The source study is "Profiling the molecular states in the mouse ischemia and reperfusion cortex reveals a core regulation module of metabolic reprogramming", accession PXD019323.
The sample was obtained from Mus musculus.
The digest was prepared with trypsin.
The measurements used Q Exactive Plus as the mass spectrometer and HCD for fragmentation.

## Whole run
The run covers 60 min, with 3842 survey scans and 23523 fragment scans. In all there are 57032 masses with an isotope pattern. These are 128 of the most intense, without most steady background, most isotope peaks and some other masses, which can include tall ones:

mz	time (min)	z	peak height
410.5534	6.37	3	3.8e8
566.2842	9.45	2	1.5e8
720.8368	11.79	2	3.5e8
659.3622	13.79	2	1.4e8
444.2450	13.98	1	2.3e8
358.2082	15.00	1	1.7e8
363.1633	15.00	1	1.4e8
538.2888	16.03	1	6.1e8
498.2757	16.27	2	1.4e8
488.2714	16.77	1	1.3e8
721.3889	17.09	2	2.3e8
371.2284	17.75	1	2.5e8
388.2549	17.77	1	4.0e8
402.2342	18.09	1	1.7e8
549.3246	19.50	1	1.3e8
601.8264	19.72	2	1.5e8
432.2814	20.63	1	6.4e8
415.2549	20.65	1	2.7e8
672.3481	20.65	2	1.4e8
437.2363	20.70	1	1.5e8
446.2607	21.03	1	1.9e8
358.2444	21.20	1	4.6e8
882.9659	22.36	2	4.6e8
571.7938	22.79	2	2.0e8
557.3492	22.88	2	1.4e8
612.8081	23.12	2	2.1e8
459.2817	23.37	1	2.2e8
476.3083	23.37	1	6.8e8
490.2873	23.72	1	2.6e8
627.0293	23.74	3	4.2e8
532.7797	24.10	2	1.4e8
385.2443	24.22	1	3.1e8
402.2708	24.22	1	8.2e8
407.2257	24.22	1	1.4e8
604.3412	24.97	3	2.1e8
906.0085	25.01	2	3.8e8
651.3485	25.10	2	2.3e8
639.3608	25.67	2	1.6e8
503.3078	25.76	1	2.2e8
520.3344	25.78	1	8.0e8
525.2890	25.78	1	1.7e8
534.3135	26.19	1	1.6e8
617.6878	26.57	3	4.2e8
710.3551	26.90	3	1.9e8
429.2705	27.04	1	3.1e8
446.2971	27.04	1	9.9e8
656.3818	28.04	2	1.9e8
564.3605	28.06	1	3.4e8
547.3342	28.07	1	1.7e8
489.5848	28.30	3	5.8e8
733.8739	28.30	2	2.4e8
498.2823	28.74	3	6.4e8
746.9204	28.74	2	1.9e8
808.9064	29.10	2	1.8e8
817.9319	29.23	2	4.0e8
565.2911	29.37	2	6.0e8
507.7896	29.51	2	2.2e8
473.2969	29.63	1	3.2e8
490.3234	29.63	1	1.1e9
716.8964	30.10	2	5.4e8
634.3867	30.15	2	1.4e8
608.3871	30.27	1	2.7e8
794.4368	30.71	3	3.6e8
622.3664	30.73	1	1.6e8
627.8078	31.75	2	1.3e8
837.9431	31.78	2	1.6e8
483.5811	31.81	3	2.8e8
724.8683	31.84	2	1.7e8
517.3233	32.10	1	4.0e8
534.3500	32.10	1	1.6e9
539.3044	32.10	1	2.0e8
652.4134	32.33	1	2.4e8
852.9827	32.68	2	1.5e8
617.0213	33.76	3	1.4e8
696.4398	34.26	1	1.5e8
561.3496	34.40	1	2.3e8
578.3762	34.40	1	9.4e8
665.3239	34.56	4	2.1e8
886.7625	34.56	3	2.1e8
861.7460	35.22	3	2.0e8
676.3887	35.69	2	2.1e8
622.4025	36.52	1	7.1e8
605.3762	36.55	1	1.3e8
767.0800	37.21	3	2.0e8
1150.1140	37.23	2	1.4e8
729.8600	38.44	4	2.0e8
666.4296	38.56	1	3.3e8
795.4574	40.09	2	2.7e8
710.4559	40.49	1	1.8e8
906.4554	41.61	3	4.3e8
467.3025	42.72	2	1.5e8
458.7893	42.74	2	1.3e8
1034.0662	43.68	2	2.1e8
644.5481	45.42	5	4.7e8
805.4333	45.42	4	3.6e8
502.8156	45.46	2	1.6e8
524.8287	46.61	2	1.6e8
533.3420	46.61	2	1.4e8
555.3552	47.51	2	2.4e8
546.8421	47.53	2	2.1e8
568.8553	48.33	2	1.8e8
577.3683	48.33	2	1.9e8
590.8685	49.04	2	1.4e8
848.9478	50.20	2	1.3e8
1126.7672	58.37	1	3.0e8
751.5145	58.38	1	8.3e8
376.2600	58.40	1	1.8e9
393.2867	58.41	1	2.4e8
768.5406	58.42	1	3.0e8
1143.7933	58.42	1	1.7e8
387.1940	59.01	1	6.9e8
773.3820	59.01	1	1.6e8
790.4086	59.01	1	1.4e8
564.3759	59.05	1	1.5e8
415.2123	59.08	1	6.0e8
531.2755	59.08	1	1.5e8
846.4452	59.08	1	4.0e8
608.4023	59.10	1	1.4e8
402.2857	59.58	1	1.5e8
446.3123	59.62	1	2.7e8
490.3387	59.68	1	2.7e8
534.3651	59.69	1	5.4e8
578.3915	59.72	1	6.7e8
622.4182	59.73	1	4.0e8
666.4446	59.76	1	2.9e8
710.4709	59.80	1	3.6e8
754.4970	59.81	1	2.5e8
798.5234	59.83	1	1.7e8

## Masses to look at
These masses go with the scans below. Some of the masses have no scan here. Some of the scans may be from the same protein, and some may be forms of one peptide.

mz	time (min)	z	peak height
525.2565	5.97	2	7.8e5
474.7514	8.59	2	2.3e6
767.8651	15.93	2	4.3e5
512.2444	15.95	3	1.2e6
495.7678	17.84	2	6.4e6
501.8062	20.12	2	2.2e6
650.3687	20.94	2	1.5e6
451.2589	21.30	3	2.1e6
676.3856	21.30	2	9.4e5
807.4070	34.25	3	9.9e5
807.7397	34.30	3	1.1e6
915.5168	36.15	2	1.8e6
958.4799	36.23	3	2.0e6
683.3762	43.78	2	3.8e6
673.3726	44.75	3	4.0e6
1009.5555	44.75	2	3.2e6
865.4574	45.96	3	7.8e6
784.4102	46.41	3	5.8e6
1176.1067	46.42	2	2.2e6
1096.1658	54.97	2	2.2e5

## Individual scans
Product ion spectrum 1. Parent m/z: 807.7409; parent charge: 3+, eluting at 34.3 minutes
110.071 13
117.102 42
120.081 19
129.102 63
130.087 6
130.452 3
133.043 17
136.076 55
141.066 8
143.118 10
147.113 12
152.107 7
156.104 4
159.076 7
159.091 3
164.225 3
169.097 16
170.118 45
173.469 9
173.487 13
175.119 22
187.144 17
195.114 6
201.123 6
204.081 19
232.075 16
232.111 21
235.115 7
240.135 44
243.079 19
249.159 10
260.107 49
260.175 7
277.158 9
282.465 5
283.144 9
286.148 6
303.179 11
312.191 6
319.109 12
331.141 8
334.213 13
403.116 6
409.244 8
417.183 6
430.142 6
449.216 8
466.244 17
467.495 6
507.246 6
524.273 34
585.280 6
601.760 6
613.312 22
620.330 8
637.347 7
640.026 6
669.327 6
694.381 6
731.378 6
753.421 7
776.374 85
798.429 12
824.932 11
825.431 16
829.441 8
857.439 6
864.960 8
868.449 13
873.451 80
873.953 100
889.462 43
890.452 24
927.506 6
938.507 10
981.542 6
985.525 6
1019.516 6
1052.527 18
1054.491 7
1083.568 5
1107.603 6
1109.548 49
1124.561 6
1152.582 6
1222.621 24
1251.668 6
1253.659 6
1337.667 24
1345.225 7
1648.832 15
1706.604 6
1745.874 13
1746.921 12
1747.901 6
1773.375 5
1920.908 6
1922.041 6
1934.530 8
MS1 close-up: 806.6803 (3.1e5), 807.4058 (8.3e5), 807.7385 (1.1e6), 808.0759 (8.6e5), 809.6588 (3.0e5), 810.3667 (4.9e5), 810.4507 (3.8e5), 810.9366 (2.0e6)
Possible peptides:
- VC[Carbamidomethyl]ASEKPPK[hydroxyisobutyryl]DLGYIYFYQR isolated at M+1 (0.90)
Protein: Ubiquitin carboxyl-terminal hydrolase 5 (Usp5, P56399)
Peak identities:
m/z 175.12: y1
m/z 303.18: y2
m/z 466.24: y3
m/z 613.31: y4
m/z 776.37: y5
m/z 889.46: y6
m/z 1052.53: y7
m/z 1109.55: y8
m/z 1222.62: y9
m/z 1337.67: y10
m/z 669.33: y10++
m/z 1648.83: y12
m/z 824.93: y12++
m/z 1745.87: y13
m/z 873.45: y13++
m/z 260.11: b2
m/z 331.14: b3
m/z 1083.57: b9
m/z 286.15: y2-NH3
m/z 449.22: y3-NH3
m/z 232.11: a2
m/z 319.11: internal C[Carbamidomethyl]AS
m/z 409.24: internal PPK[hydroxyisobutyryl]
m/z 524.27: internal PPK[hydroxyisobutyryl]D
m/z 694.38: internal PPK[hydroxyisobutyryl]DLG
m/z 120.08: imm(F)
m/z 133.04: imm(C(cam))
m/z 136.08: imm(Y)
m/z 825.43: y12++ 13C
m/z 873.95: y13++ 13C

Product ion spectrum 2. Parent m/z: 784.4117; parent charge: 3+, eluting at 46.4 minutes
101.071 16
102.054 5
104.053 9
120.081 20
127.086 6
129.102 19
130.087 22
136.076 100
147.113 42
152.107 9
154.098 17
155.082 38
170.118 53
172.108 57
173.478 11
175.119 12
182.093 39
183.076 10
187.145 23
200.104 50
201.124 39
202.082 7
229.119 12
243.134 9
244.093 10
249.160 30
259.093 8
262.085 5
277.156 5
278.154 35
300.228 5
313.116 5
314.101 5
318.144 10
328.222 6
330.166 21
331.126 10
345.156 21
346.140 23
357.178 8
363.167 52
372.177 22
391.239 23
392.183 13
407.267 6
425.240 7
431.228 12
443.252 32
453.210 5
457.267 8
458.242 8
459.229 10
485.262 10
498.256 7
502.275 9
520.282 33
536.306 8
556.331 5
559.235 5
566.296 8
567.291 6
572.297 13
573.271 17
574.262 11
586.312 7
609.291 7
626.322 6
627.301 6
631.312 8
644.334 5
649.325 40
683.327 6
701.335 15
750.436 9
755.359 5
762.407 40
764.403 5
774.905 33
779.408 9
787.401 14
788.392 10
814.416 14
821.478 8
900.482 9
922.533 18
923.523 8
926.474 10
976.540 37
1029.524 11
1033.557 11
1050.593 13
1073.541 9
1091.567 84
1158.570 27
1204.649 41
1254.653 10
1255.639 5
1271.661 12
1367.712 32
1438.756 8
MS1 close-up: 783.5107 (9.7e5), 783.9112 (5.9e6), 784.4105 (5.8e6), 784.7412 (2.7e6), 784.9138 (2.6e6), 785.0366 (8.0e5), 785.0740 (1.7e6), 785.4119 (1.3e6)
Possible peptides:
- DIQDSLTVSNEVQTAK[hydroxyisobutyryl]EFIK (0.40)
Protein: F-actin-capping protein subunit alpha-2 (Capza2, P47754), if the peptide is right
Peak identities:
m/z 147.11: y1
m/z 407.27: y3
m/z 536.31: y4
m/z 750.44: y5
m/z 821.48: y6
m/z 922.53: y7
m/z 1050.59: y8
m/z 229.12: b2
m/z 357.18: b3
m/z 559.24: b5
m/z 129.10: y1-H2O
m/z 130.09: y1-NH3
m/z 1033.56: y8-NH3
m/z 755.36: b7-H2O
m/z 201.12: a2
m/z 101.07: imm(Q)
m/z 102.05: imm(E)
m/z 120.08: imm(F)

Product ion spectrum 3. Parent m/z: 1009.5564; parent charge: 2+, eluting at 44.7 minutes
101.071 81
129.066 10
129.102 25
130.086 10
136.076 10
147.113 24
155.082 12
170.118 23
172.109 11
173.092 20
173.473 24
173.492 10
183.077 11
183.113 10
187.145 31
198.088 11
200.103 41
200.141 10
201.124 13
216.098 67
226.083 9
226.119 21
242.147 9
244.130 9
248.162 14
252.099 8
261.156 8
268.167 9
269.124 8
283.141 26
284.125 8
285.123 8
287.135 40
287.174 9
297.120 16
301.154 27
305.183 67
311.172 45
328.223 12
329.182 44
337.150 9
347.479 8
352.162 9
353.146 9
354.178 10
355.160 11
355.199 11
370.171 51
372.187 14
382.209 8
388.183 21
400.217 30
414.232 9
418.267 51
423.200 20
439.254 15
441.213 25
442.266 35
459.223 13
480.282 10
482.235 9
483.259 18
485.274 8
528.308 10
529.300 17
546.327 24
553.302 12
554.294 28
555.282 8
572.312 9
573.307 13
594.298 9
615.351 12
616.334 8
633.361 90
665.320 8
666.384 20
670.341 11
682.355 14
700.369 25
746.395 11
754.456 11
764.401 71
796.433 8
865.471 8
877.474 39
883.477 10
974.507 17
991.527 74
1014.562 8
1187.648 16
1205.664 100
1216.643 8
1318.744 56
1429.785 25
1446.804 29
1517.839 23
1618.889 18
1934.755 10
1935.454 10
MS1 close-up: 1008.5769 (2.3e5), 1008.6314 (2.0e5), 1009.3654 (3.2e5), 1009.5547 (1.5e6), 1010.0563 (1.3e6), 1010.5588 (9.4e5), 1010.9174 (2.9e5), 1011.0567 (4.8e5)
Possible peptides:
- ISQATAQIK[hydroxyisobutyryl]NLMSQLGTK (0.90)
Protein: Syntaxin-12 (Stx12, Q9ER00)
Peak identities:
m/z 147.11: y1
m/z 248.16: y2
m/z 305.18: y3
m/z 418.27: y4
m/z 546.33: y5
m/z 633.36: y6
m/z 764.40: y7
m/z 877.47: y8
m/z 991.53: y9
m/z 1205.66: y10
m/z 1318.74: y11
m/z 1446.80: y12
m/z 1517.84: y13
m/z 1618.89: y14
m/z 201.12: b2
m/z 329.18: b3
m/z 400.22: b4
m/z 572.31: b6
m/z 700.37: b7
m/z 129.10: y1-H2O
m/z 130.09: y1-NH3
m/z 287.17: y3-H2O
m/z 528.31: y5-H2O
m/z 529.30: y5-NH3
m/z 615.35: y6-H2O
m/z 616.33: y6-NH3
m/z 746.40: y7-H2O
m/z 974.51: y9-NH3
m/z 1187.65: y10-H2O
m/z 1429.79: y12-NH3
m/z 183.11: b2-H2O
m/z 311.17: b3-H2O
m/z 382.21: b4-H2O
m/z 483.26: b5-H2O
m/z 554.29: b6-H2O
m/z 555.28: b6-NH3
m/z 682.36: b7-H2O
m/z 796.43: b8-NH3
m/z 155.08: internal AT-H2O
m/z 172.11: internal QA-CO
m/z 173.09: internal AT
m/z 198.09: internal SQ-H2O
m/z 200.10: internal QA
m/z 216.10: internal SQ
m/z 226.12: internal ATA-H2O
m/z 244.13: internal ATA
m/z 269.12: internal SQA-H2O
m/z 283.14: internal QAT-H2O
m/z 287.14: internal SQA
m/z 301.15: internal QAT
m/z 328.22: internal IK[hydroxyisobutyryl]
m/z 372.19: internal QATA
m/z 388.18: internal SQAT
m/z 442.27: internal IK[hydroxyisobutyryl]N
m/z 573.31: internal K[hydroxyisobutyryl]NLM
m/z 101.07: imm(Q)

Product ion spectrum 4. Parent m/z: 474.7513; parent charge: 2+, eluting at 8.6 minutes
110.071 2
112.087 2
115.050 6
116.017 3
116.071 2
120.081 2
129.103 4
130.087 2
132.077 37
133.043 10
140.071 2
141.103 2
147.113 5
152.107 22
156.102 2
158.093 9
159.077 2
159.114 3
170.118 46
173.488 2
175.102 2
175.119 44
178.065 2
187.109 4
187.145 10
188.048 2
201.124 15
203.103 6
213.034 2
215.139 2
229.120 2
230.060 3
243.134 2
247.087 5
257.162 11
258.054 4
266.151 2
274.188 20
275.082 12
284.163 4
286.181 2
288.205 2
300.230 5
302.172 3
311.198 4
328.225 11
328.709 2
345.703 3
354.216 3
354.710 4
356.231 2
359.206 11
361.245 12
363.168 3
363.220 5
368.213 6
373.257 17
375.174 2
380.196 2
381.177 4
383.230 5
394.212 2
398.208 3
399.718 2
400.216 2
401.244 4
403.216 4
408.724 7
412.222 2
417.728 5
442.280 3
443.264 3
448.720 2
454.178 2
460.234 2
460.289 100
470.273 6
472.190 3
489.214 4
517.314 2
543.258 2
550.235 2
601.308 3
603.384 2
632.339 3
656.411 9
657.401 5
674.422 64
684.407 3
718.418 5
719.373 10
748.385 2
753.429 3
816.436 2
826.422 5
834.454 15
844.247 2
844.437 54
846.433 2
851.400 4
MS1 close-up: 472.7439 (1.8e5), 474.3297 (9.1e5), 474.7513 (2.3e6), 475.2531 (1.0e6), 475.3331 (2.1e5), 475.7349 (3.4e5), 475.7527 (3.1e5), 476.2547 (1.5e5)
Possible peptides:
- NC[Carbamidomethyl]K[hydroxyisobutyryl]SVVR (0.90)
Protein: Fatty acid-binding protein, brain (Fabp7, P51880)
Peak identities:
m/z 175.12: y1
m/z 274.19: y2
m/z 373.26: y3
m/z 460.29: y4
m/z 674.42: y5
m/z 834.45: y6
m/z 417.73: y6++
m/z 275.08: b2
m/z 489.21: b3
m/z 158.09: y1-NH3
m/z 257.16: y2-NH3
m/z 356.23: y3-NH3
m/z 442.28: y4-H2O
m/z 443.26: y4-NH3
m/z 656.41: y5-H2O
m/z 657.40: y5-NH3
m/z 328.71: y5-H2O++
m/z 816.44: y6-H2O
m/z 408.72: y6-H2O++
m/z 258.05: b2-NH3
m/z 472.19: b3-NH3
m/z 247.09: a2
m/z 159.11: internal SV-CO
m/z 187.11: internal SV
m/z 284.16: internal K[hydroxyisobutyryl]S-H2O
m/z 302.17: internal K[hydroxyisobutyryl]S
m/z 375.17: internal C[Carbamidomethyl]K[hydroxyisobutyryl]
m/z 383.23: internal K[hydroxyisobutyryl]SV-H2O
m/z 401.24: internal K[hydroxyisobutyryl]SV
m/z 112.09: imm(R-NH3)
m/z 133.04: imm(C(cam))

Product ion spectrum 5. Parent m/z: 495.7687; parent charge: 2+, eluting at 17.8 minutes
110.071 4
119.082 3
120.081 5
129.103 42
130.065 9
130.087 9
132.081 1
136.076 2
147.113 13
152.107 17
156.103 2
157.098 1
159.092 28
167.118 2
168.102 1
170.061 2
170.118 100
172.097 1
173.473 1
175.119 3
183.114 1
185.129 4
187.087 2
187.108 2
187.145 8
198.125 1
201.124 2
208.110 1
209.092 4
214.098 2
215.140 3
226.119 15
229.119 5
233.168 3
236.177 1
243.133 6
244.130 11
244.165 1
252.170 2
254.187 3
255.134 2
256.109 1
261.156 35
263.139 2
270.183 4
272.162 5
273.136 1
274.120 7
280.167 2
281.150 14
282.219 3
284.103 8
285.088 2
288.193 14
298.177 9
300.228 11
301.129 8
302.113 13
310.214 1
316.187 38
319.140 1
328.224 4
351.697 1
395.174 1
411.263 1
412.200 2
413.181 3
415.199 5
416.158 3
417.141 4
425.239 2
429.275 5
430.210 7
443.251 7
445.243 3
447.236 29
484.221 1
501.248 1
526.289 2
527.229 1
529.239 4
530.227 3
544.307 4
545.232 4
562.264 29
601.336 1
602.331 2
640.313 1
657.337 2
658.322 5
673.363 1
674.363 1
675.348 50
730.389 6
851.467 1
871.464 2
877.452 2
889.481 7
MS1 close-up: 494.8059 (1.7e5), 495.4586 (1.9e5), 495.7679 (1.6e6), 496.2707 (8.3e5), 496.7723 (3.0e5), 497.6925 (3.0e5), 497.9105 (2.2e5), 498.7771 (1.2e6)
Possible peptides:
- TK[hydroxyisobutyryl]IDWNK (0.90)
Protein: F-actin-capping protein subunit alpha-2 (Capza2, P47754) (or a close relative)
Peak identities:
m/z 147.11: y1
m/z 261.16: y2
m/z 447.24: y3
m/z 562.26: y4
m/z 675.35: y5
m/z 889.48: y6
m/z 445.24: y6++
m/z 316.19: b2
m/z 429.28: b3
m/z 129.10: y1-H2O
m/z 130.09: y1-NH3
m/z 244.13: y2-NH3
m/z 430.21: y3-NH3
m/z 545.23: y4-NH3
m/z 657.34: y5-H2O
m/z 658.32: y5-NH3
m/z 871.46: y6-H2O
m/z 298.18: b2-H2O
m/z 411.26: b3-H2O
m/z 526.29: b4-H2O
m/z 288.19: a2
m/z 201.12: internal ID-CO
m/z 229.12: internal ID
m/z 273.14: internal WN-CO
m/z 274.12: internal DW-CO
m/z 300.23: internal K[hydroxyisobutyryl]I-CO
m/z 301.13: internal WN
m/z 302.11: internal DW
m/z 328.22: internal K[hydroxyisobutyryl]I
m/z 415.20: internal IDW
m/z 416.16: internal DWN
m/z 443.25: internal K[hydroxyisobutyryl]ID
m/z 529.24: internal IDWN
m/z 159.09: imm(W)

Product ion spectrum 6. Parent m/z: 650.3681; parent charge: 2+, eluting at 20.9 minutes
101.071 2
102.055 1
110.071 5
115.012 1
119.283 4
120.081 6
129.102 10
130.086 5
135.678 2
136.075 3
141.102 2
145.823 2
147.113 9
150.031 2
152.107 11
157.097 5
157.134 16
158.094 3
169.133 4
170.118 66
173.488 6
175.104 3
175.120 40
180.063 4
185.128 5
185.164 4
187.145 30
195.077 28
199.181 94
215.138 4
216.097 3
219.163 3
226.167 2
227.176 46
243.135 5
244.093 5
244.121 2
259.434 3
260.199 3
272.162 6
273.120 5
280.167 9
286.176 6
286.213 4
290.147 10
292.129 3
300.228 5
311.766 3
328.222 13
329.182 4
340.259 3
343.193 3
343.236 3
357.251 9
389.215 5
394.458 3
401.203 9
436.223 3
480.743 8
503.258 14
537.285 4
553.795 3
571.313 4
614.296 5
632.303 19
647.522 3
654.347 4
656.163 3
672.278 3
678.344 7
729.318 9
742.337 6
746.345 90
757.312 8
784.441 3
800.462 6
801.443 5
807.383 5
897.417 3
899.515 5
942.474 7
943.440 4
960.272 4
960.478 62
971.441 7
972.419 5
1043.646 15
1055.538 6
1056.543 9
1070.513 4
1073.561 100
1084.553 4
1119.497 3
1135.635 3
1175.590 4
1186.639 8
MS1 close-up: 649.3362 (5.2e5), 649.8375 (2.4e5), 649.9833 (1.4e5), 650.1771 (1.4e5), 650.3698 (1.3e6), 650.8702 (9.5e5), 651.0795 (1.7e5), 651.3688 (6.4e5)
Possible peptides:
- LILK[hydroxyisobutyryl]NENVDR (0.90)
Protein: Outer mitochondrial transmembrane helix translocase (Atad1, Q9D5T0)
Peak identities:
m/z 175.12: y1
m/z 290.15: y2
m/z 389.22: y3
m/z 503.26: y4
m/z 632.30: y5
m/z 746.35: y6
m/z 960.48: y7
m/z 480.74: y7++
m/z 1073.56: y8
m/z 537.29: y8++
m/z 1186.64: y9
m/z 227.18: b2
m/z 340.26: b3
m/z 158.09: y1-NH3
m/z 273.12: y2-NH3
m/z 614.30: y5-H2O
m/z 729.32: y6-NH3
m/z 942.47: y7-H2O
m/z 1056.54: y8-NH3
m/z 199.18: a2
m/z 216.10: internal NE-CO
m/z 244.09: internal NE
m/z 300.23: internal LK[hydroxyisobutyryl]-CO
m/z 328.22: internal LK[hydroxyisobutyryl]
m/z 329.18: internal K[hydroxyisobutyryl]N
m/z 571.31: internal LK[hydroxyisobutyryl]NE
m/z 102.06: imm(E)

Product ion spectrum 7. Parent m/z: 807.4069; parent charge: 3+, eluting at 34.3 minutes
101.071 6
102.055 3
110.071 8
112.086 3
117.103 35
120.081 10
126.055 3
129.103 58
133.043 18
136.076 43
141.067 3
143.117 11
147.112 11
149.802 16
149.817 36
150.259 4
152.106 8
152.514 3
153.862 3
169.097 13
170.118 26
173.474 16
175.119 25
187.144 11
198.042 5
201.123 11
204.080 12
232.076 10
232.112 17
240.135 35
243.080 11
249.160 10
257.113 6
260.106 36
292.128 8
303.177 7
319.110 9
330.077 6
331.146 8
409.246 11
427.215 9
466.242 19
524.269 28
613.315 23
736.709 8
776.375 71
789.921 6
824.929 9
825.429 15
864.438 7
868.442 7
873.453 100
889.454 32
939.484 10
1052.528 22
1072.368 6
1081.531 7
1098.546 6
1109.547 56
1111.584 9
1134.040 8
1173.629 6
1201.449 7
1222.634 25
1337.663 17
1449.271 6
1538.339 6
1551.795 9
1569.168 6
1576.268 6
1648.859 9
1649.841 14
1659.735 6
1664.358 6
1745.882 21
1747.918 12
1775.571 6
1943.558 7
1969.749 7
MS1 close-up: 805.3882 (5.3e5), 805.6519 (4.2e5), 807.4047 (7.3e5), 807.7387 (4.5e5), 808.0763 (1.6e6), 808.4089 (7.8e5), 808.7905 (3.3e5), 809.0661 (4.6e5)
Possible peptides:
- VC[Carbamidomethyl]ASEKPPK[hydroxyisobutyryl]DLGYIYFYQR (0.90)
Protein: Ubiquitin carboxyl-terminal hydrolase 5 (Usp5, P56399)
Peak identities:
m/z 175.12: y1
m/z 303.18: y2
m/z 466.24: y3
m/z 613.32: y4
m/z 776.38: y5
m/z 889.45: y6
m/z 1052.53: y7
m/z 1109.55: y8
m/z 1222.63: y9
m/z 1337.66: y10
m/z 1551.80: y11
m/z 1648.86: y12
m/z 824.93: y12++
m/z 1745.88: y13
m/z 873.45: y13++
m/z 260.11: b2
m/z 331.15: b3
m/z 864.44: y13-H2O++
m/z 232.11: a2
m/z 204.08: internal C[Carbamidomethyl]A-CO
m/z 232.08: internal C[Carbamidomethyl]A
m/z 319.11: internal C[Carbamidomethyl]AS
m/z 409.25: internal PPK[hydroxyisobutyryl]
m/z 101.07: imm(Q)
m/z 102.06: imm(E)
m/z 112.09: imm(R-NH3)
m/z 120.08: imm(F)
m/z 133.04: imm(C(cam))
m/z 136.08: imm(Y)
m/z 825.43: y12++ 13C

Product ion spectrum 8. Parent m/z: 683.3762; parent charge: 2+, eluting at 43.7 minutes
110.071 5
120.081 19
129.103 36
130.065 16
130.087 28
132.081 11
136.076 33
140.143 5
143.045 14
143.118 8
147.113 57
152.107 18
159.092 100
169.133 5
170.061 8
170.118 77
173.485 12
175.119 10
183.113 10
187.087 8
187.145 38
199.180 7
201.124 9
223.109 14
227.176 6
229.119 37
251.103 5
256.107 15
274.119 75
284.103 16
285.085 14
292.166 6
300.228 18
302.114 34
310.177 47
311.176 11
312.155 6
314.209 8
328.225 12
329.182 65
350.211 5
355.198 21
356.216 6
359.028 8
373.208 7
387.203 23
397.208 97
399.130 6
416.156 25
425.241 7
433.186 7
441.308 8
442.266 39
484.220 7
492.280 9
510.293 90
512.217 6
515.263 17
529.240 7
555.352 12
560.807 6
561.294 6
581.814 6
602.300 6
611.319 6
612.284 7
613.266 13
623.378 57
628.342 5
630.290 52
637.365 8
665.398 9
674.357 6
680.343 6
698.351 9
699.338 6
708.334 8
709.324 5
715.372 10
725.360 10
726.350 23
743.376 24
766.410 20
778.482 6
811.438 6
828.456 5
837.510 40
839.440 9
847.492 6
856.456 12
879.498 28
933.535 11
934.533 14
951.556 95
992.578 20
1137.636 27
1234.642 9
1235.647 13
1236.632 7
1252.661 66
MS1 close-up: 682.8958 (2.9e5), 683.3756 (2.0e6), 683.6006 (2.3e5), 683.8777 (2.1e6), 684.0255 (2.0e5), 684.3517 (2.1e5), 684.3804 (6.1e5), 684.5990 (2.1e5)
Possible peptides:
- IDWNK[hydroxyisobutyryl]ILSYK (0.90)
Protein: F-actin-capping protein subunit alpha-2 (Capza2, P47754) (or a close relative)
Peak identities:
m/z 147.11: y1
m/z 310.18: y2
m/z 397.21: y3
m/z 510.29: y4
m/z 623.38: y5
m/z 837.51: y6
m/z 951.56: y7
m/z 1137.64: y8
m/z 1252.66: y9
m/z 229.12: b2
m/z 529.24: b4
m/z 743.38: b5
m/z 856.46: b6
m/z 129.10: y1-H2O
m/z 130.09: y1-NH3
m/z 292.17: y2-H2O
m/z 492.28: y4-H2O
m/z 933.54: y7-H2O
m/z 934.53: y7-NH3
m/z 560.81: y8-NH3++
m/z 1234.64: y9-H2O
m/z 512.22: b4-NH3
m/z 725.36: b5-H2O
m/z 726.35: b5-NH3
m/z 839.44: b6-NH3
m/z 201.12: a2
m/z 387.20: a3
m/z 199.18: internal IL-CO
m/z 223.11: internal SY-CO
m/z 227.18: internal IL
m/z 251.10: internal SY
m/z 274.12: internal DW-CO
m/z 300.23: internal K[hydroxyisobutyryl]I-CO
m/z 302.11: internal DW
m/z 314.21: internal ILS
m/z 328.23: internal K[hydroxyisobutyryl]I
m/z 329.18: internal NK[hydroxyisobutyryl]
m/z 416.16: internal DWN
m/z 441.31: internal K[hydroxyisobutyryl]IL
m/z 442.27: internal NK[hydroxyisobutyryl]I
m/z 515.26: internal WNK[hydroxyisobutyryl]
m/z 555.35: internal NK[hydroxyisobutyryl]IL
m/z 630.29: internal DWNK[hydroxyisobutyryl]
m/z 136.08: imm(Y)
m/z 159.09: imm(W)
m/z 1235.65: y9-H2O 13C

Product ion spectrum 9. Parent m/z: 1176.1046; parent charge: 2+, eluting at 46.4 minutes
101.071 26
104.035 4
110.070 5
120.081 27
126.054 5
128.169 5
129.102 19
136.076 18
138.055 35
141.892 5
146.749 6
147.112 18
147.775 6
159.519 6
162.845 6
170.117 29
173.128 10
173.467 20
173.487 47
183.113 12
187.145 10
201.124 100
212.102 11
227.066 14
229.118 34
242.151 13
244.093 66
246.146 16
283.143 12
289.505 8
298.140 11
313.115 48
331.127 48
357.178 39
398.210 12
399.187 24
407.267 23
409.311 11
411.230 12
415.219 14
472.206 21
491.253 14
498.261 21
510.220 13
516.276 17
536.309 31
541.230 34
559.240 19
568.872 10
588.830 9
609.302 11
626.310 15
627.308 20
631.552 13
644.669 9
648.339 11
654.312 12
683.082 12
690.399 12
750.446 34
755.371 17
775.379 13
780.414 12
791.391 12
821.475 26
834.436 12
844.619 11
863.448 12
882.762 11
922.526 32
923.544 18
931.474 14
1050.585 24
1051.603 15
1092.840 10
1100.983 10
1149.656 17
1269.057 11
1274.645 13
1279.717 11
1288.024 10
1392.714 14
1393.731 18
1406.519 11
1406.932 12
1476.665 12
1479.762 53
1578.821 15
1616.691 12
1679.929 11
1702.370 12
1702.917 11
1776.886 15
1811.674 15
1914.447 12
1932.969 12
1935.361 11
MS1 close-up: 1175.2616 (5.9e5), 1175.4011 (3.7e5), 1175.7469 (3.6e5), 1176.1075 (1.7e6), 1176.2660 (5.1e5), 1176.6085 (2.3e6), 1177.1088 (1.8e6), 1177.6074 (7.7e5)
Possible peptides:
- DIQDSLTVSNEVQTAK[hydroxyisobutyryl]EFIK (0.90)
Protein: F-actin-capping protein subunit alpha-2 (Capza2, P47754)
Peak identities:
m/z 147.11: y1
m/z 407.27: y3
m/z 536.31: y4
m/z 750.45: y5
m/z 821.48: y6
m/z 922.53: y7
m/z 1050.59: y8
m/z 1149.66: y9
m/z 1479.76: y12
m/z 1578.82: y13
m/z 229.12: b2
m/z 357.18: b3
m/z 472.21: b4
m/z 559.24: b5
m/z 129.10: y1-H2O
m/z 541.23: b5-H2O
m/z 654.31: b6-H2O
m/z 755.37: b7-H2O
m/z 201.12: a2
m/z 313.12: internal QDS-H2O
m/z 331.13: internal QDS
m/z 415.22: internal AK[hydroxyisobutyryl]E
m/z 491.25: internal K[hydroxyisobutyryl]EF
m/z 101.07: imm(Q)
m/z 120.08: imm(F)

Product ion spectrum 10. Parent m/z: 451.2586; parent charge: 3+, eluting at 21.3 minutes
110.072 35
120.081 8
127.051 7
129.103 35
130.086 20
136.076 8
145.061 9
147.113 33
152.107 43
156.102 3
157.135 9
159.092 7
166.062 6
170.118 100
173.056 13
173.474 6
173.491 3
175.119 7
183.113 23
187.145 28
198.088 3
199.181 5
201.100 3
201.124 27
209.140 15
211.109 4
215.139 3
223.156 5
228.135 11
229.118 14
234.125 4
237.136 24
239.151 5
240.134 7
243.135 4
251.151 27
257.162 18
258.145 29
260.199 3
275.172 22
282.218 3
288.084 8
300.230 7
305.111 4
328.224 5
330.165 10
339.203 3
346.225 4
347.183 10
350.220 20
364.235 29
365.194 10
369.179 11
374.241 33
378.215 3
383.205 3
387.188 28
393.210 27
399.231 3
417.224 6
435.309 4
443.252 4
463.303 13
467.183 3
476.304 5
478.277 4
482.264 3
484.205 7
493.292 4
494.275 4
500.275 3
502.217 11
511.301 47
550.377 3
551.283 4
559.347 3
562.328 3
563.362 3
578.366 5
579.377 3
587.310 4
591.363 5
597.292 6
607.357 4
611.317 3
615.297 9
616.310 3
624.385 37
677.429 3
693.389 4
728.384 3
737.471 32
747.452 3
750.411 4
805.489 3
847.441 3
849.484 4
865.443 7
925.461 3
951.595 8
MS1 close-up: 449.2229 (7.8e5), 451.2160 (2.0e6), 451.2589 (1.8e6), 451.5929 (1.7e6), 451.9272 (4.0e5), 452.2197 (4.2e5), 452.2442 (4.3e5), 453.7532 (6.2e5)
Possible peptides:
- LDGDK[hydroxyisobutyryl]LIHVQK (0.90)
Protein: Fatty acid-binding protein, brain (Fabp7, P51880)
Peak identities:
m/z 147.11: y1
m/z 275.17: y2
m/z 374.24: y3
m/z 511.30: y4
m/z 624.39: y5
m/z 737.47: y6
m/z 951.60: y7
m/z 476.30: y7++
m/z 562.33: y9++
m/z 229.12: b2
m/z 615.30: b5
m/z 728.38: b6
m/z 129.10: y1-H2O
m/z 130.09: y1-NH3
m/z 257.16: y2-H2O
m/z 493.29: y4-H2O
m/z 494.28: y4-NH3
m/z 607.36: y5-NH3
m/z 211.11: b2-H2O
m/z 597.29: b5-H2O
m/z 201.12: a2
m/z 258.15: a3
m/z 288.08: internal DGD
m/z 350.22: internal IHV
m/z 364.24: internal LIH
m/z 365.19: internal HVQ
m/z 387.19: internal GDK[hydroxyisobutyryl]
m/z 443.25: internal DK[hydroxyisobutyryl]L
m/z 463.30: internal LIHV
m/z 478.28: internal IHVQ
m/z 500.28: internal GDK[hydroxyisobutyryl]L
m/z 502.22: internal DGDK[hydroxyisobutyryl]
m/z 578.37: internal K[hydroxyisobutyryl]LIH
m/z 110.07: imm(H)

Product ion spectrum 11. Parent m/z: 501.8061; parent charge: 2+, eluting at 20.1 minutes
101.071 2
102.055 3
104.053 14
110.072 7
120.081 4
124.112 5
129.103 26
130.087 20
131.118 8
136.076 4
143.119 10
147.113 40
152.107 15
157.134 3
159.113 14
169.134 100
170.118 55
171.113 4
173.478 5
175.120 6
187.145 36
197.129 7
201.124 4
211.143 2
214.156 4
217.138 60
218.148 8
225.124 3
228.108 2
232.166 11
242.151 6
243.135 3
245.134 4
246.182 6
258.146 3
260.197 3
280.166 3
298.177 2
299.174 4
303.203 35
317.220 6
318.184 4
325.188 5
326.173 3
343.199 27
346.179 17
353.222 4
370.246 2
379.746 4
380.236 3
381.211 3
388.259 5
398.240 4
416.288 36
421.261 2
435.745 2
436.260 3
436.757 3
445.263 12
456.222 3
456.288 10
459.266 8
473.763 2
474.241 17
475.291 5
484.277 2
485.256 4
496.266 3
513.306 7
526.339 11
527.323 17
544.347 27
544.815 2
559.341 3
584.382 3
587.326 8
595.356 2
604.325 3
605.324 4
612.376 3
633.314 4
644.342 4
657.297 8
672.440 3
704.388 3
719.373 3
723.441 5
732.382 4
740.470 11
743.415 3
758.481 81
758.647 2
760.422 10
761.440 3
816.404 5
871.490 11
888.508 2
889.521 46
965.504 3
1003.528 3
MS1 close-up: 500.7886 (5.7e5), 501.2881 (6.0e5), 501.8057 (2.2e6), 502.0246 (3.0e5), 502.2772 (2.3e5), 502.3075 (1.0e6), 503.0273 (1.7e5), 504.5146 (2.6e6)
Possible peptides:
- LMK[hydroxyisobutyryl]QIGVK (0.90)
Protein: Outer mitochondrial transmembrane helix translocase (Atad1, Q9D5T0)
Peak identities:
m/z 147.11: y1
m/z 246.18: y2
m/z 303.20: y3
m/z 416.29: y4
m/z 544.35: y5
m/z 758.48: y6
m/z 379.75: y6++
m/z 889.52: y7
m/z 445.26: y7++
m/z 245.13: b2
m/z 459.27: b3
m/z 587.33: b4
m/z 129.10: y1-H2O
m/z 130.09: y1-NH3
m/z 527.32: y5-NH3
m/z 217.14: a2
m/z 299.17: internal QIG
m/z 398.24: internal QIGV
m/z 474.24: internal MK[hydroxyisobutyryl]Q
m/z 513.31: internal K[hydroxyisobutyryl]QIG
m/z 101.07: imm(Q)
m/z 104.05: imm(M)

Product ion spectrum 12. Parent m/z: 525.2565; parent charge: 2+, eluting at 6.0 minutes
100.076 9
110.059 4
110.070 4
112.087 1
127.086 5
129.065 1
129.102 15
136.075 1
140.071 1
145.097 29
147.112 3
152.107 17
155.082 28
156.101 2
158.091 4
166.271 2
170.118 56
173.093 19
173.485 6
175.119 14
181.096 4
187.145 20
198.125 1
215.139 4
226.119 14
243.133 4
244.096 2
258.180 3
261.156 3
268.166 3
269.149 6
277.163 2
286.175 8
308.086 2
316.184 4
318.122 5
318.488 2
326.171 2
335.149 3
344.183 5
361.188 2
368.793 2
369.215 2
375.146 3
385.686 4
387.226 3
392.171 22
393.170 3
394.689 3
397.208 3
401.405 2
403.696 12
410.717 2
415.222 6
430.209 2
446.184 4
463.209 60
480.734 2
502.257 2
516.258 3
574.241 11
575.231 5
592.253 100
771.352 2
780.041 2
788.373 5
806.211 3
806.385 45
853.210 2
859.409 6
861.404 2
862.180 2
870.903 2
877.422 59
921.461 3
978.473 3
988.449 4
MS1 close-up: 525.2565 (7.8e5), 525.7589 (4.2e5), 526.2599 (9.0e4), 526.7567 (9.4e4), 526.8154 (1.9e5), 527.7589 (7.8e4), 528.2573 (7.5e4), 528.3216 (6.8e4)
Possible peptides:
- ATAK[hydroxyisobutyryl]EAGC[Carbamidomethyl]R (0.90)
Protein: Outer mitochondrial transmembrane helix translocase (Atad1, Q9D5T0)
Peak identities:
m/z 175.12: y1
m/z 335.15: y2
m/z 392.17: y3
m/z 463.21: y4
m/z 592.25: y5
m/z 806.39: y6
m/z 403.70: y6++
m/z 877.42: y7
m/z 978.47: y8
m/z 173.09: b2
m/z 158.09: y1-NH3
m/z 318.12: y2-NH3
m/z 375.15: y3-NH3
m/z 446.18: y4-NH3
m/z 574.24: y5-H2O
m/z 575.23: y5-NH3
m/z 788.37: y6-H2O
m/z 394.69: y6-H2O++
m/z 859.41: y7-H2O
m/z 430.21: y7-H2O++
m/z 480.73: y8-H2O++
m/z 155.08: b2-H2O
m/z 226.12: b3-H2O
m/z 145.10: a2
m/z 129.07: internal AG
m/z 258.18: internal AK[hydroxyisobutyryl]-CO
m/z 286.18: internal AK[hydroxyisobutyryl]
m/z 326.17: internal K[hydroxyisobutyryl]E-H2O
m/z 344.18: internal K[hydroxyisobutyryl]E
m/z 369.22: internal TAK[hydroxyisobutyryl]-H2O
m/z 387.23: internal TAK[hydroxyisobutyryl]
m/z 397.21: internal AK[hydroxyisobutyryl]E-H2O
m/z 415.22: internal AK[hydroxyisobutyryl]E
m/z 112.09: imm(R-NH3)

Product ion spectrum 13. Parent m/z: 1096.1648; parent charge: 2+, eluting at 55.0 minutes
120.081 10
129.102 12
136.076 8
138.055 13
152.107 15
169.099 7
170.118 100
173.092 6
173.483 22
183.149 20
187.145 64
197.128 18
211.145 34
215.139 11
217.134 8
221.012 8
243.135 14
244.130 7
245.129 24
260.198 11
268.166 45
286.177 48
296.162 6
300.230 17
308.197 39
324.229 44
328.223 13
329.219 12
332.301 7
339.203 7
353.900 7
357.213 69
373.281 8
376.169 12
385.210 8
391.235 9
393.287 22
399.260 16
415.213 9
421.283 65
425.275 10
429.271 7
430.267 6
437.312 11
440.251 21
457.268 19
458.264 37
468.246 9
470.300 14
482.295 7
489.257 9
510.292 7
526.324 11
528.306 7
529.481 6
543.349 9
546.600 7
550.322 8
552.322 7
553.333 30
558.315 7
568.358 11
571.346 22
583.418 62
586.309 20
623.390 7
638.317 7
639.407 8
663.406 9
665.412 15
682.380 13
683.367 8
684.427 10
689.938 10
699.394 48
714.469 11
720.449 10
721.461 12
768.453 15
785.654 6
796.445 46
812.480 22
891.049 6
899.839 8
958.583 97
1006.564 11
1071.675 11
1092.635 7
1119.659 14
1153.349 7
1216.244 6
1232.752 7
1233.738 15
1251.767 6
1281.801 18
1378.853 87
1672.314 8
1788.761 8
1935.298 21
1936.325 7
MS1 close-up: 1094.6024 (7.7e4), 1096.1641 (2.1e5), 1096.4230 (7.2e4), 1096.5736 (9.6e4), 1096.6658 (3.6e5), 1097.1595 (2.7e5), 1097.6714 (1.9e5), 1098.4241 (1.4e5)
Possible peptides:
- LTAAK[hydroxyisobutyryl]LEPPLIPFMPLLIK (0.90)
Protein: Rap guanine nucleotide exchange factor 4 (Rapgef4, Q9EQZ6)
Peak identities:
m/z 260.20: y2
m/z 373.28: y3
m/z 583.42: y5
m/z 714.47: y6
m/z 958.58: y8
m/z 1071.68: y9
m/z 1281.80: y11
m/z 1378.85: y12
m/z 689.94: y12++
m/z 215.14: b2
m/z 286.18: b3
m/z 357.21: b4
m/z 571.35: b5
m/z 684.43: b6
m/z 1233.74: b11
m/z 129.10: y1-H2O
m/z 197.13: b2-H2O
m/z 268.17: b3-H2O
m/z 339.20: b4-H2O
m/z 553.33: b5-H2O
m/z 796.45: b7-NH3
m/z 552.32: b10-NH3++
m/z 187.15: a2
m/z 329.22: a4
m/z 543.35: a5
m/z 244.13: internal TAA
m/z 308.20: internal PPL
m/z 324.23: internal PLI
m/z 376.17: internal PFM
m/z 399.26: internal AK[hydroxyisobutyryl]L
m/z 421.28: internal PPLI
m/z 437.31: internal PLLI
m/z 457.27: internal K[hydroxyisobutyryl]LE
m/z 458.26: internal TAAK[hydroxyisobutyryl]
m/z 470.30: internal AAK[hydroxyisobutyryl]L
m/z 489.26: internal IPFM
m/z 528.31: internal AK[hydroxyisobutyryl]LE
m/z 586.31: internal PFMPL
m/z 699.39: internal PLIPFM
m/z 120.08: imm(F)

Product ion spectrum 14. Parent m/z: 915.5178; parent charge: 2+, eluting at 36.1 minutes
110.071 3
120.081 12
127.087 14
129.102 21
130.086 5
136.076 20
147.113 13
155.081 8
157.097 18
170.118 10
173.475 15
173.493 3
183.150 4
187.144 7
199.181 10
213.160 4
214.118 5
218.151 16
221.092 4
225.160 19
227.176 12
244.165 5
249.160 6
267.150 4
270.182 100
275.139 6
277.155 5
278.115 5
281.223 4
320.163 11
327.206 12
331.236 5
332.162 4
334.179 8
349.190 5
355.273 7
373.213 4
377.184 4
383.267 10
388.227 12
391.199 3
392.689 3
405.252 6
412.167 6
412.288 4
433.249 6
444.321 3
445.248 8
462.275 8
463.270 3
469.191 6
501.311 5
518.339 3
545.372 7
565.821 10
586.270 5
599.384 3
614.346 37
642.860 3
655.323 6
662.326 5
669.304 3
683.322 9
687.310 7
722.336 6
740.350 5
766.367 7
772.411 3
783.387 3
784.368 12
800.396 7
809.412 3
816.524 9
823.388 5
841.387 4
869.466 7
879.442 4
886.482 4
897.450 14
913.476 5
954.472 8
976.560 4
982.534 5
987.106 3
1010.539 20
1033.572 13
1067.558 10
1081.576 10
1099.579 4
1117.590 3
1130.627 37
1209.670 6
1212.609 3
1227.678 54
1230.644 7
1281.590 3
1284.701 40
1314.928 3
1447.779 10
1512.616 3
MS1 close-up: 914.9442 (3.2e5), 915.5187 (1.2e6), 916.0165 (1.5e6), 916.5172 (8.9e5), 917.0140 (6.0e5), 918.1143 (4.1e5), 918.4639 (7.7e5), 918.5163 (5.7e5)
Possible peptides:
- GVLLYGPPGC[Carbamidomethyl]GK[hydroxyisobutyryl]TLIAK (0.90)
Protein: Outer mitochondrial transmembrane helix translocase (Atad1, Q9D5T0)
Peak identities:
m/z 147.11: y1
m/z 218.15: y2
m/z 331.24: y3
m/z 444.32: y4
m/z 545.37: y5
m/z 816.52: y7
m/z 976.56: y8
m/z 1033.57: y9
m/z 1130.63: y10
m/z 565.82: y10++
m/z 1227.68: y11
m/z 614.35: y11++
m/z 1284.70: y12
m/z 642.86: y12++
m/z 1447.78: y13
m/z 157.10: b2
m/z 270.18: b3
m/z 383.27: b4
m/z 130.09: y1-NH3
m/z 1209.67: y11-H2O
m/z 772.41: y14-NH3++
m/z 129.10: a2
m/z 355.27: a4
m/z 127.09: internal GP-CO
m/z 155.08: internal GP
m/z 199.18: internal LL-CO
m/z 213.16: internal VL
m/z 221.09: internal YG
m/z 227.18: internal LL
m/z 249.16: internal LY-CO
m/z 277.16: internal LY
m/z 334.18: internal LYG
m/z 373.21: internal GK[hydroxyisobutyryl]T
m/z 412.17: internal PPGC[Carbamidomethyl]
m/z 469.19: internal PPGC[Carbamidomethyl]G
m/z 586.27: internal PGC[Carbamidomethyl]GK[hydroxyisobutyryl]
m/z 683.32: internal PPGC[Carbamidomethyl]GK[hydroxyisobutyryl]
m/z 136.08: imm(Y)

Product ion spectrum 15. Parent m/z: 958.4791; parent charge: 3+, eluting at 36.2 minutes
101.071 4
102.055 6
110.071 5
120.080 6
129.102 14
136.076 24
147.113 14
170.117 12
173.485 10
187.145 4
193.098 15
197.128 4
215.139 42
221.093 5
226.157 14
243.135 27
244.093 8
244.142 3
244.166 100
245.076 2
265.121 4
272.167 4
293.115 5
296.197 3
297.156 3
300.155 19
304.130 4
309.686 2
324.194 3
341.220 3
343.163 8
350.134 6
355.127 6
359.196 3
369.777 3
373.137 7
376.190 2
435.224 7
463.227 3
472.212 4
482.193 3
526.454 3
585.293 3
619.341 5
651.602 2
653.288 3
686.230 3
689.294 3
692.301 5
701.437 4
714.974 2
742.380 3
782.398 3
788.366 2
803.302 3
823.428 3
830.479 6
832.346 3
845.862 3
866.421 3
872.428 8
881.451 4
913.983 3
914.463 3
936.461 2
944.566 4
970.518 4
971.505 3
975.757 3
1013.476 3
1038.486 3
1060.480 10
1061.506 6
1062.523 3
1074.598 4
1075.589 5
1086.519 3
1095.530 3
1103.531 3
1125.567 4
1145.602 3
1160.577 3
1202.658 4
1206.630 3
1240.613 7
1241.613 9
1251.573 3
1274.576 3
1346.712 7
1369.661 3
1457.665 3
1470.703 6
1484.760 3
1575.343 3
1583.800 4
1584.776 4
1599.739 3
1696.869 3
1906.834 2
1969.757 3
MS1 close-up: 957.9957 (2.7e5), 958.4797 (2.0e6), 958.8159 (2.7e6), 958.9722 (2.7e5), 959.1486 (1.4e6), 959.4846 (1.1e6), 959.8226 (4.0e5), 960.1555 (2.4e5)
Possible peptides:
- IEGYEDQVLITEHGDLGNGK[hydroxyisobutyryl]FLDPK (0.75)
Protein: F-actin-capping protein subunit alpha-2 (Capza2, P47754), if the peptide is right
Peak identities:
m/z 147.11: y1
m/z 244.17: y2
m/z 359.20: y3
m/z 619.34: y5
m/z 1346.71: y12
m/z 742.38: y13++
m/z 913.98: y16++
m/z 970.52: y17++
m/z 243.14: b2
m/z 300.16: b3
m/z 463.23: b4
m/z 1160.58: b10
m/z 1584.78: b14
m/z 129.10: y1-H2O
m/z 226.16: y2-H2O
m/z 215.14: a2
m/z 435.22: a4
m/z 193.10: internal GY-CO
m/z 221.09: internal GY
m/z 244.09: internal DQ
m/z 245.08: internal ED
m/z 265.12: internal YE-CO
m/z 293.12: internal YE
m/z 341.22: internal QVL
m/z 343.16: internal DQV
m/z 350.13: internal EGY
m/z 355.13: internal EDQ-H2O
m/z 373.14: internal EDQ
m/z 376.19: internal FLD
m/z 101.07: imm(Q)
m/z 102.06: imm(E)
m/z 110.07: imm(H)
m/z 120.08: imm(F)
m/z 136.08: imm(Y)

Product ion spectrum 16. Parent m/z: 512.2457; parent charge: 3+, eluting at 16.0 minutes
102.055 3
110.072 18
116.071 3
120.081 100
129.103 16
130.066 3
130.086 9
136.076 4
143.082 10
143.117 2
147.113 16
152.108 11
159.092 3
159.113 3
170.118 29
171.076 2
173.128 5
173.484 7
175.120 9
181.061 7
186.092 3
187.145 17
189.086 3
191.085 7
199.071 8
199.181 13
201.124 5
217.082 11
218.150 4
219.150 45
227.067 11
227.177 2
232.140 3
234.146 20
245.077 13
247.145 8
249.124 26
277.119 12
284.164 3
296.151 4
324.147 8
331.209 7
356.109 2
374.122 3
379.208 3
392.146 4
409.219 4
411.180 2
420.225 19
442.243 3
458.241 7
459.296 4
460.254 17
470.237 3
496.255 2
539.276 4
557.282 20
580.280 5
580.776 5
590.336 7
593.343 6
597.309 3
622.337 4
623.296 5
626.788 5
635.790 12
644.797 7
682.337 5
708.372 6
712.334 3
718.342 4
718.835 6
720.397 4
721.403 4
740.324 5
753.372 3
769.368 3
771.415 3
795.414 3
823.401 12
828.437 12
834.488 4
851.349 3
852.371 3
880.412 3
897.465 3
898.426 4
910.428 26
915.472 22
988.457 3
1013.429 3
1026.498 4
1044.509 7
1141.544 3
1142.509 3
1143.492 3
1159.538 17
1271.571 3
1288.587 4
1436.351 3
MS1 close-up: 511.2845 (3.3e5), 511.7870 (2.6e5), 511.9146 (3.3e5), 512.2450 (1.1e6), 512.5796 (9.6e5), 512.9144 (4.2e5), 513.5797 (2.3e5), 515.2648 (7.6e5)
Possible peptides:
- VFEDESGK[hydroxyisobutyryl]HWSK (0.90)
Protein: D-aminoacyl-tRNA deacylase 1 (Dtd1, Q9DD18)
Peak identities:
m/z 147.11: y1
m/z 234.15: y2
m/z 420.23: y3
m/z 557.28: y4
m/z 771.42: y5
m/z 828.44: y6
m/z 915.47: y7
m/z 458.24: y7++
m/z 1044.51: y8
m/z 1159.54: y9
m/z 580.28: y9++
m/z 1288.59: y10
m/z 644.80: y10++
m/z 718.34: y11++
m/z 247.15: b2
m/z 129.10: y1-H2O
m/z 130.09: y1-NH3
m/z 539.28: y4-H2O
m/z 897.47: y7-H2O
m/z 1026.50: y8-H2O
m/z 1141.54: y9-H2O
m/z 1142.51: y9-NH3
m/z 1271.57: y10-NH3
m/z 635.79: y10-H2O++
m/z 219.15: a2
m/z 189.09: internal ES-CO
m/z 199.07: internal ES-H2O
m/z 217.08: internal ES
m/z 227.07: internal ED-H2O
m/z 245.08: internal ED
m/z 249.12: internal FE-CO
m/z 277.12: internal FE
m/z 296.15: internal HW-CO
m/z 324.15: internal HW
m/z 356.11: internal EDE-H2O
m/z 374.12: internal EDE
m/z 392.15: internal FED
m/z 409.22: internal GK[hydroxyisobutyryl]H
m/z 411.18: internal HWS
m/z 496.26: internal SGK[hydroxyisobutyryl]H
m/z 102.06: imm(E)
m/z 110.07: imm(H)
m/z 120.08: imm(F)
m/z 159.09: imm(W)
m/z 580.78: y9++ 13C

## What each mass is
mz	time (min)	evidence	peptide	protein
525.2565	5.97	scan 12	ATAK[hydroxyisobutyryl]EAGC[Carbamidomethyl]R	Atad1
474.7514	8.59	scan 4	NC[Carbamidomethyl]K[hydroxyisobutyryl]SVVR	Fabp7
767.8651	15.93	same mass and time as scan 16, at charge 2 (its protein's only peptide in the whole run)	VFEDESGK[hydroxyisobutyryl]HWSK	Dtd1 (rests on one peptide)
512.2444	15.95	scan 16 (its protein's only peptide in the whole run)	VFEDESGK[hydroxyisobutyryl]HWSK	Dtd1 (rests on one peptide)
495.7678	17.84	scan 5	TK[hydroxyisobutyryl]IDWNK	Capza2 (or a close relative)
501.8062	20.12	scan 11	LMK[hydroxyisobutyryl]QIGVK	Atad1
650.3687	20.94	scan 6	LILK[hydroxyisobutyryl]NENVDR	Atad1
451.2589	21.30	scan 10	LDGDK[hydroxyisobutyryl]LIHVQK	Fabp7
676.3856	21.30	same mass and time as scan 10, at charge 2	LDGDK[hydroxyisobutyryl]LIHVQK	Fabp7
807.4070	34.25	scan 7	VC[Carbamidomethyl]ASEKPPK[hydroxyisobutyryl]DLGYIYFYQR	Usp5
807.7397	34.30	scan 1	VC[Carbamidomethyl]ASEKPPK[hydroxyisobutyryl]DLGYIYFYQR isolated at M+1	Usp5
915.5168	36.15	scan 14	GVLLYGPPGC[Carbamidomethyl]GK[hydroxyisobutyryl]TLIAK	Atad1
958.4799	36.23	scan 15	IEGYEDQVLITEHGDLGNGK[hydroxyisobutyryl]FLDPK (uncertain)	Capza2, if the peptide is right
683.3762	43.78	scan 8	IDWNK[hydroxyisobutyryl]ILSYK	Capza2 (or a close relative)
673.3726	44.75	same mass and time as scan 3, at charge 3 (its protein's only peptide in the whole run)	ISQATAQIK[hydroxyisobutyryl]NLMSQLGTK	Stx12 (rests on one peptide)
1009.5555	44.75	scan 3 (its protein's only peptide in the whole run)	ISQATAQIK[hydroxyisobutyryl]NLMSQLGTK	Stx12 (rests on one peptide)
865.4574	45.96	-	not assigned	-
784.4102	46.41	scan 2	DIQDSLTVSNEVQTAK[hydroxyisobutyryl]EFIK (only a guess)	Capza2, if the peptide is right
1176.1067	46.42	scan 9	DIQDSLTVSNEVQTAK[hydroxyisobutyryl]EFIK	Capza2
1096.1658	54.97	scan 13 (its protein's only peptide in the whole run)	LTAAK[hydroxyisobutyryl]LEPPLIPFMPLLIK	Rapgef4 (rests on one peptide)

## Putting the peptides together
- Scans 4 and 10: 2 peptides of Fatty acid-binding protein, brain (Fabp7, P51880). These scans cover residues 80-97 of its 132 residues.
- Scans 5, 8 and 9: 3 peptides of F-actin-capping protein subunit alpha-2 (Capza2, P47754). These scans cover residues 211-230 and 267-278 of its 286 residues. 2 of the peptides could also come from a close relative. Scans 2 and 15 may belong here too.
- Scans 6, 11, 12 and 14: 4 peptides of Outer mitochondrial transmembrane helix translocase (Atad1, Q9D5T0). These scans cover residues 58-65, 128-153 and 271-280 of its 361 residues.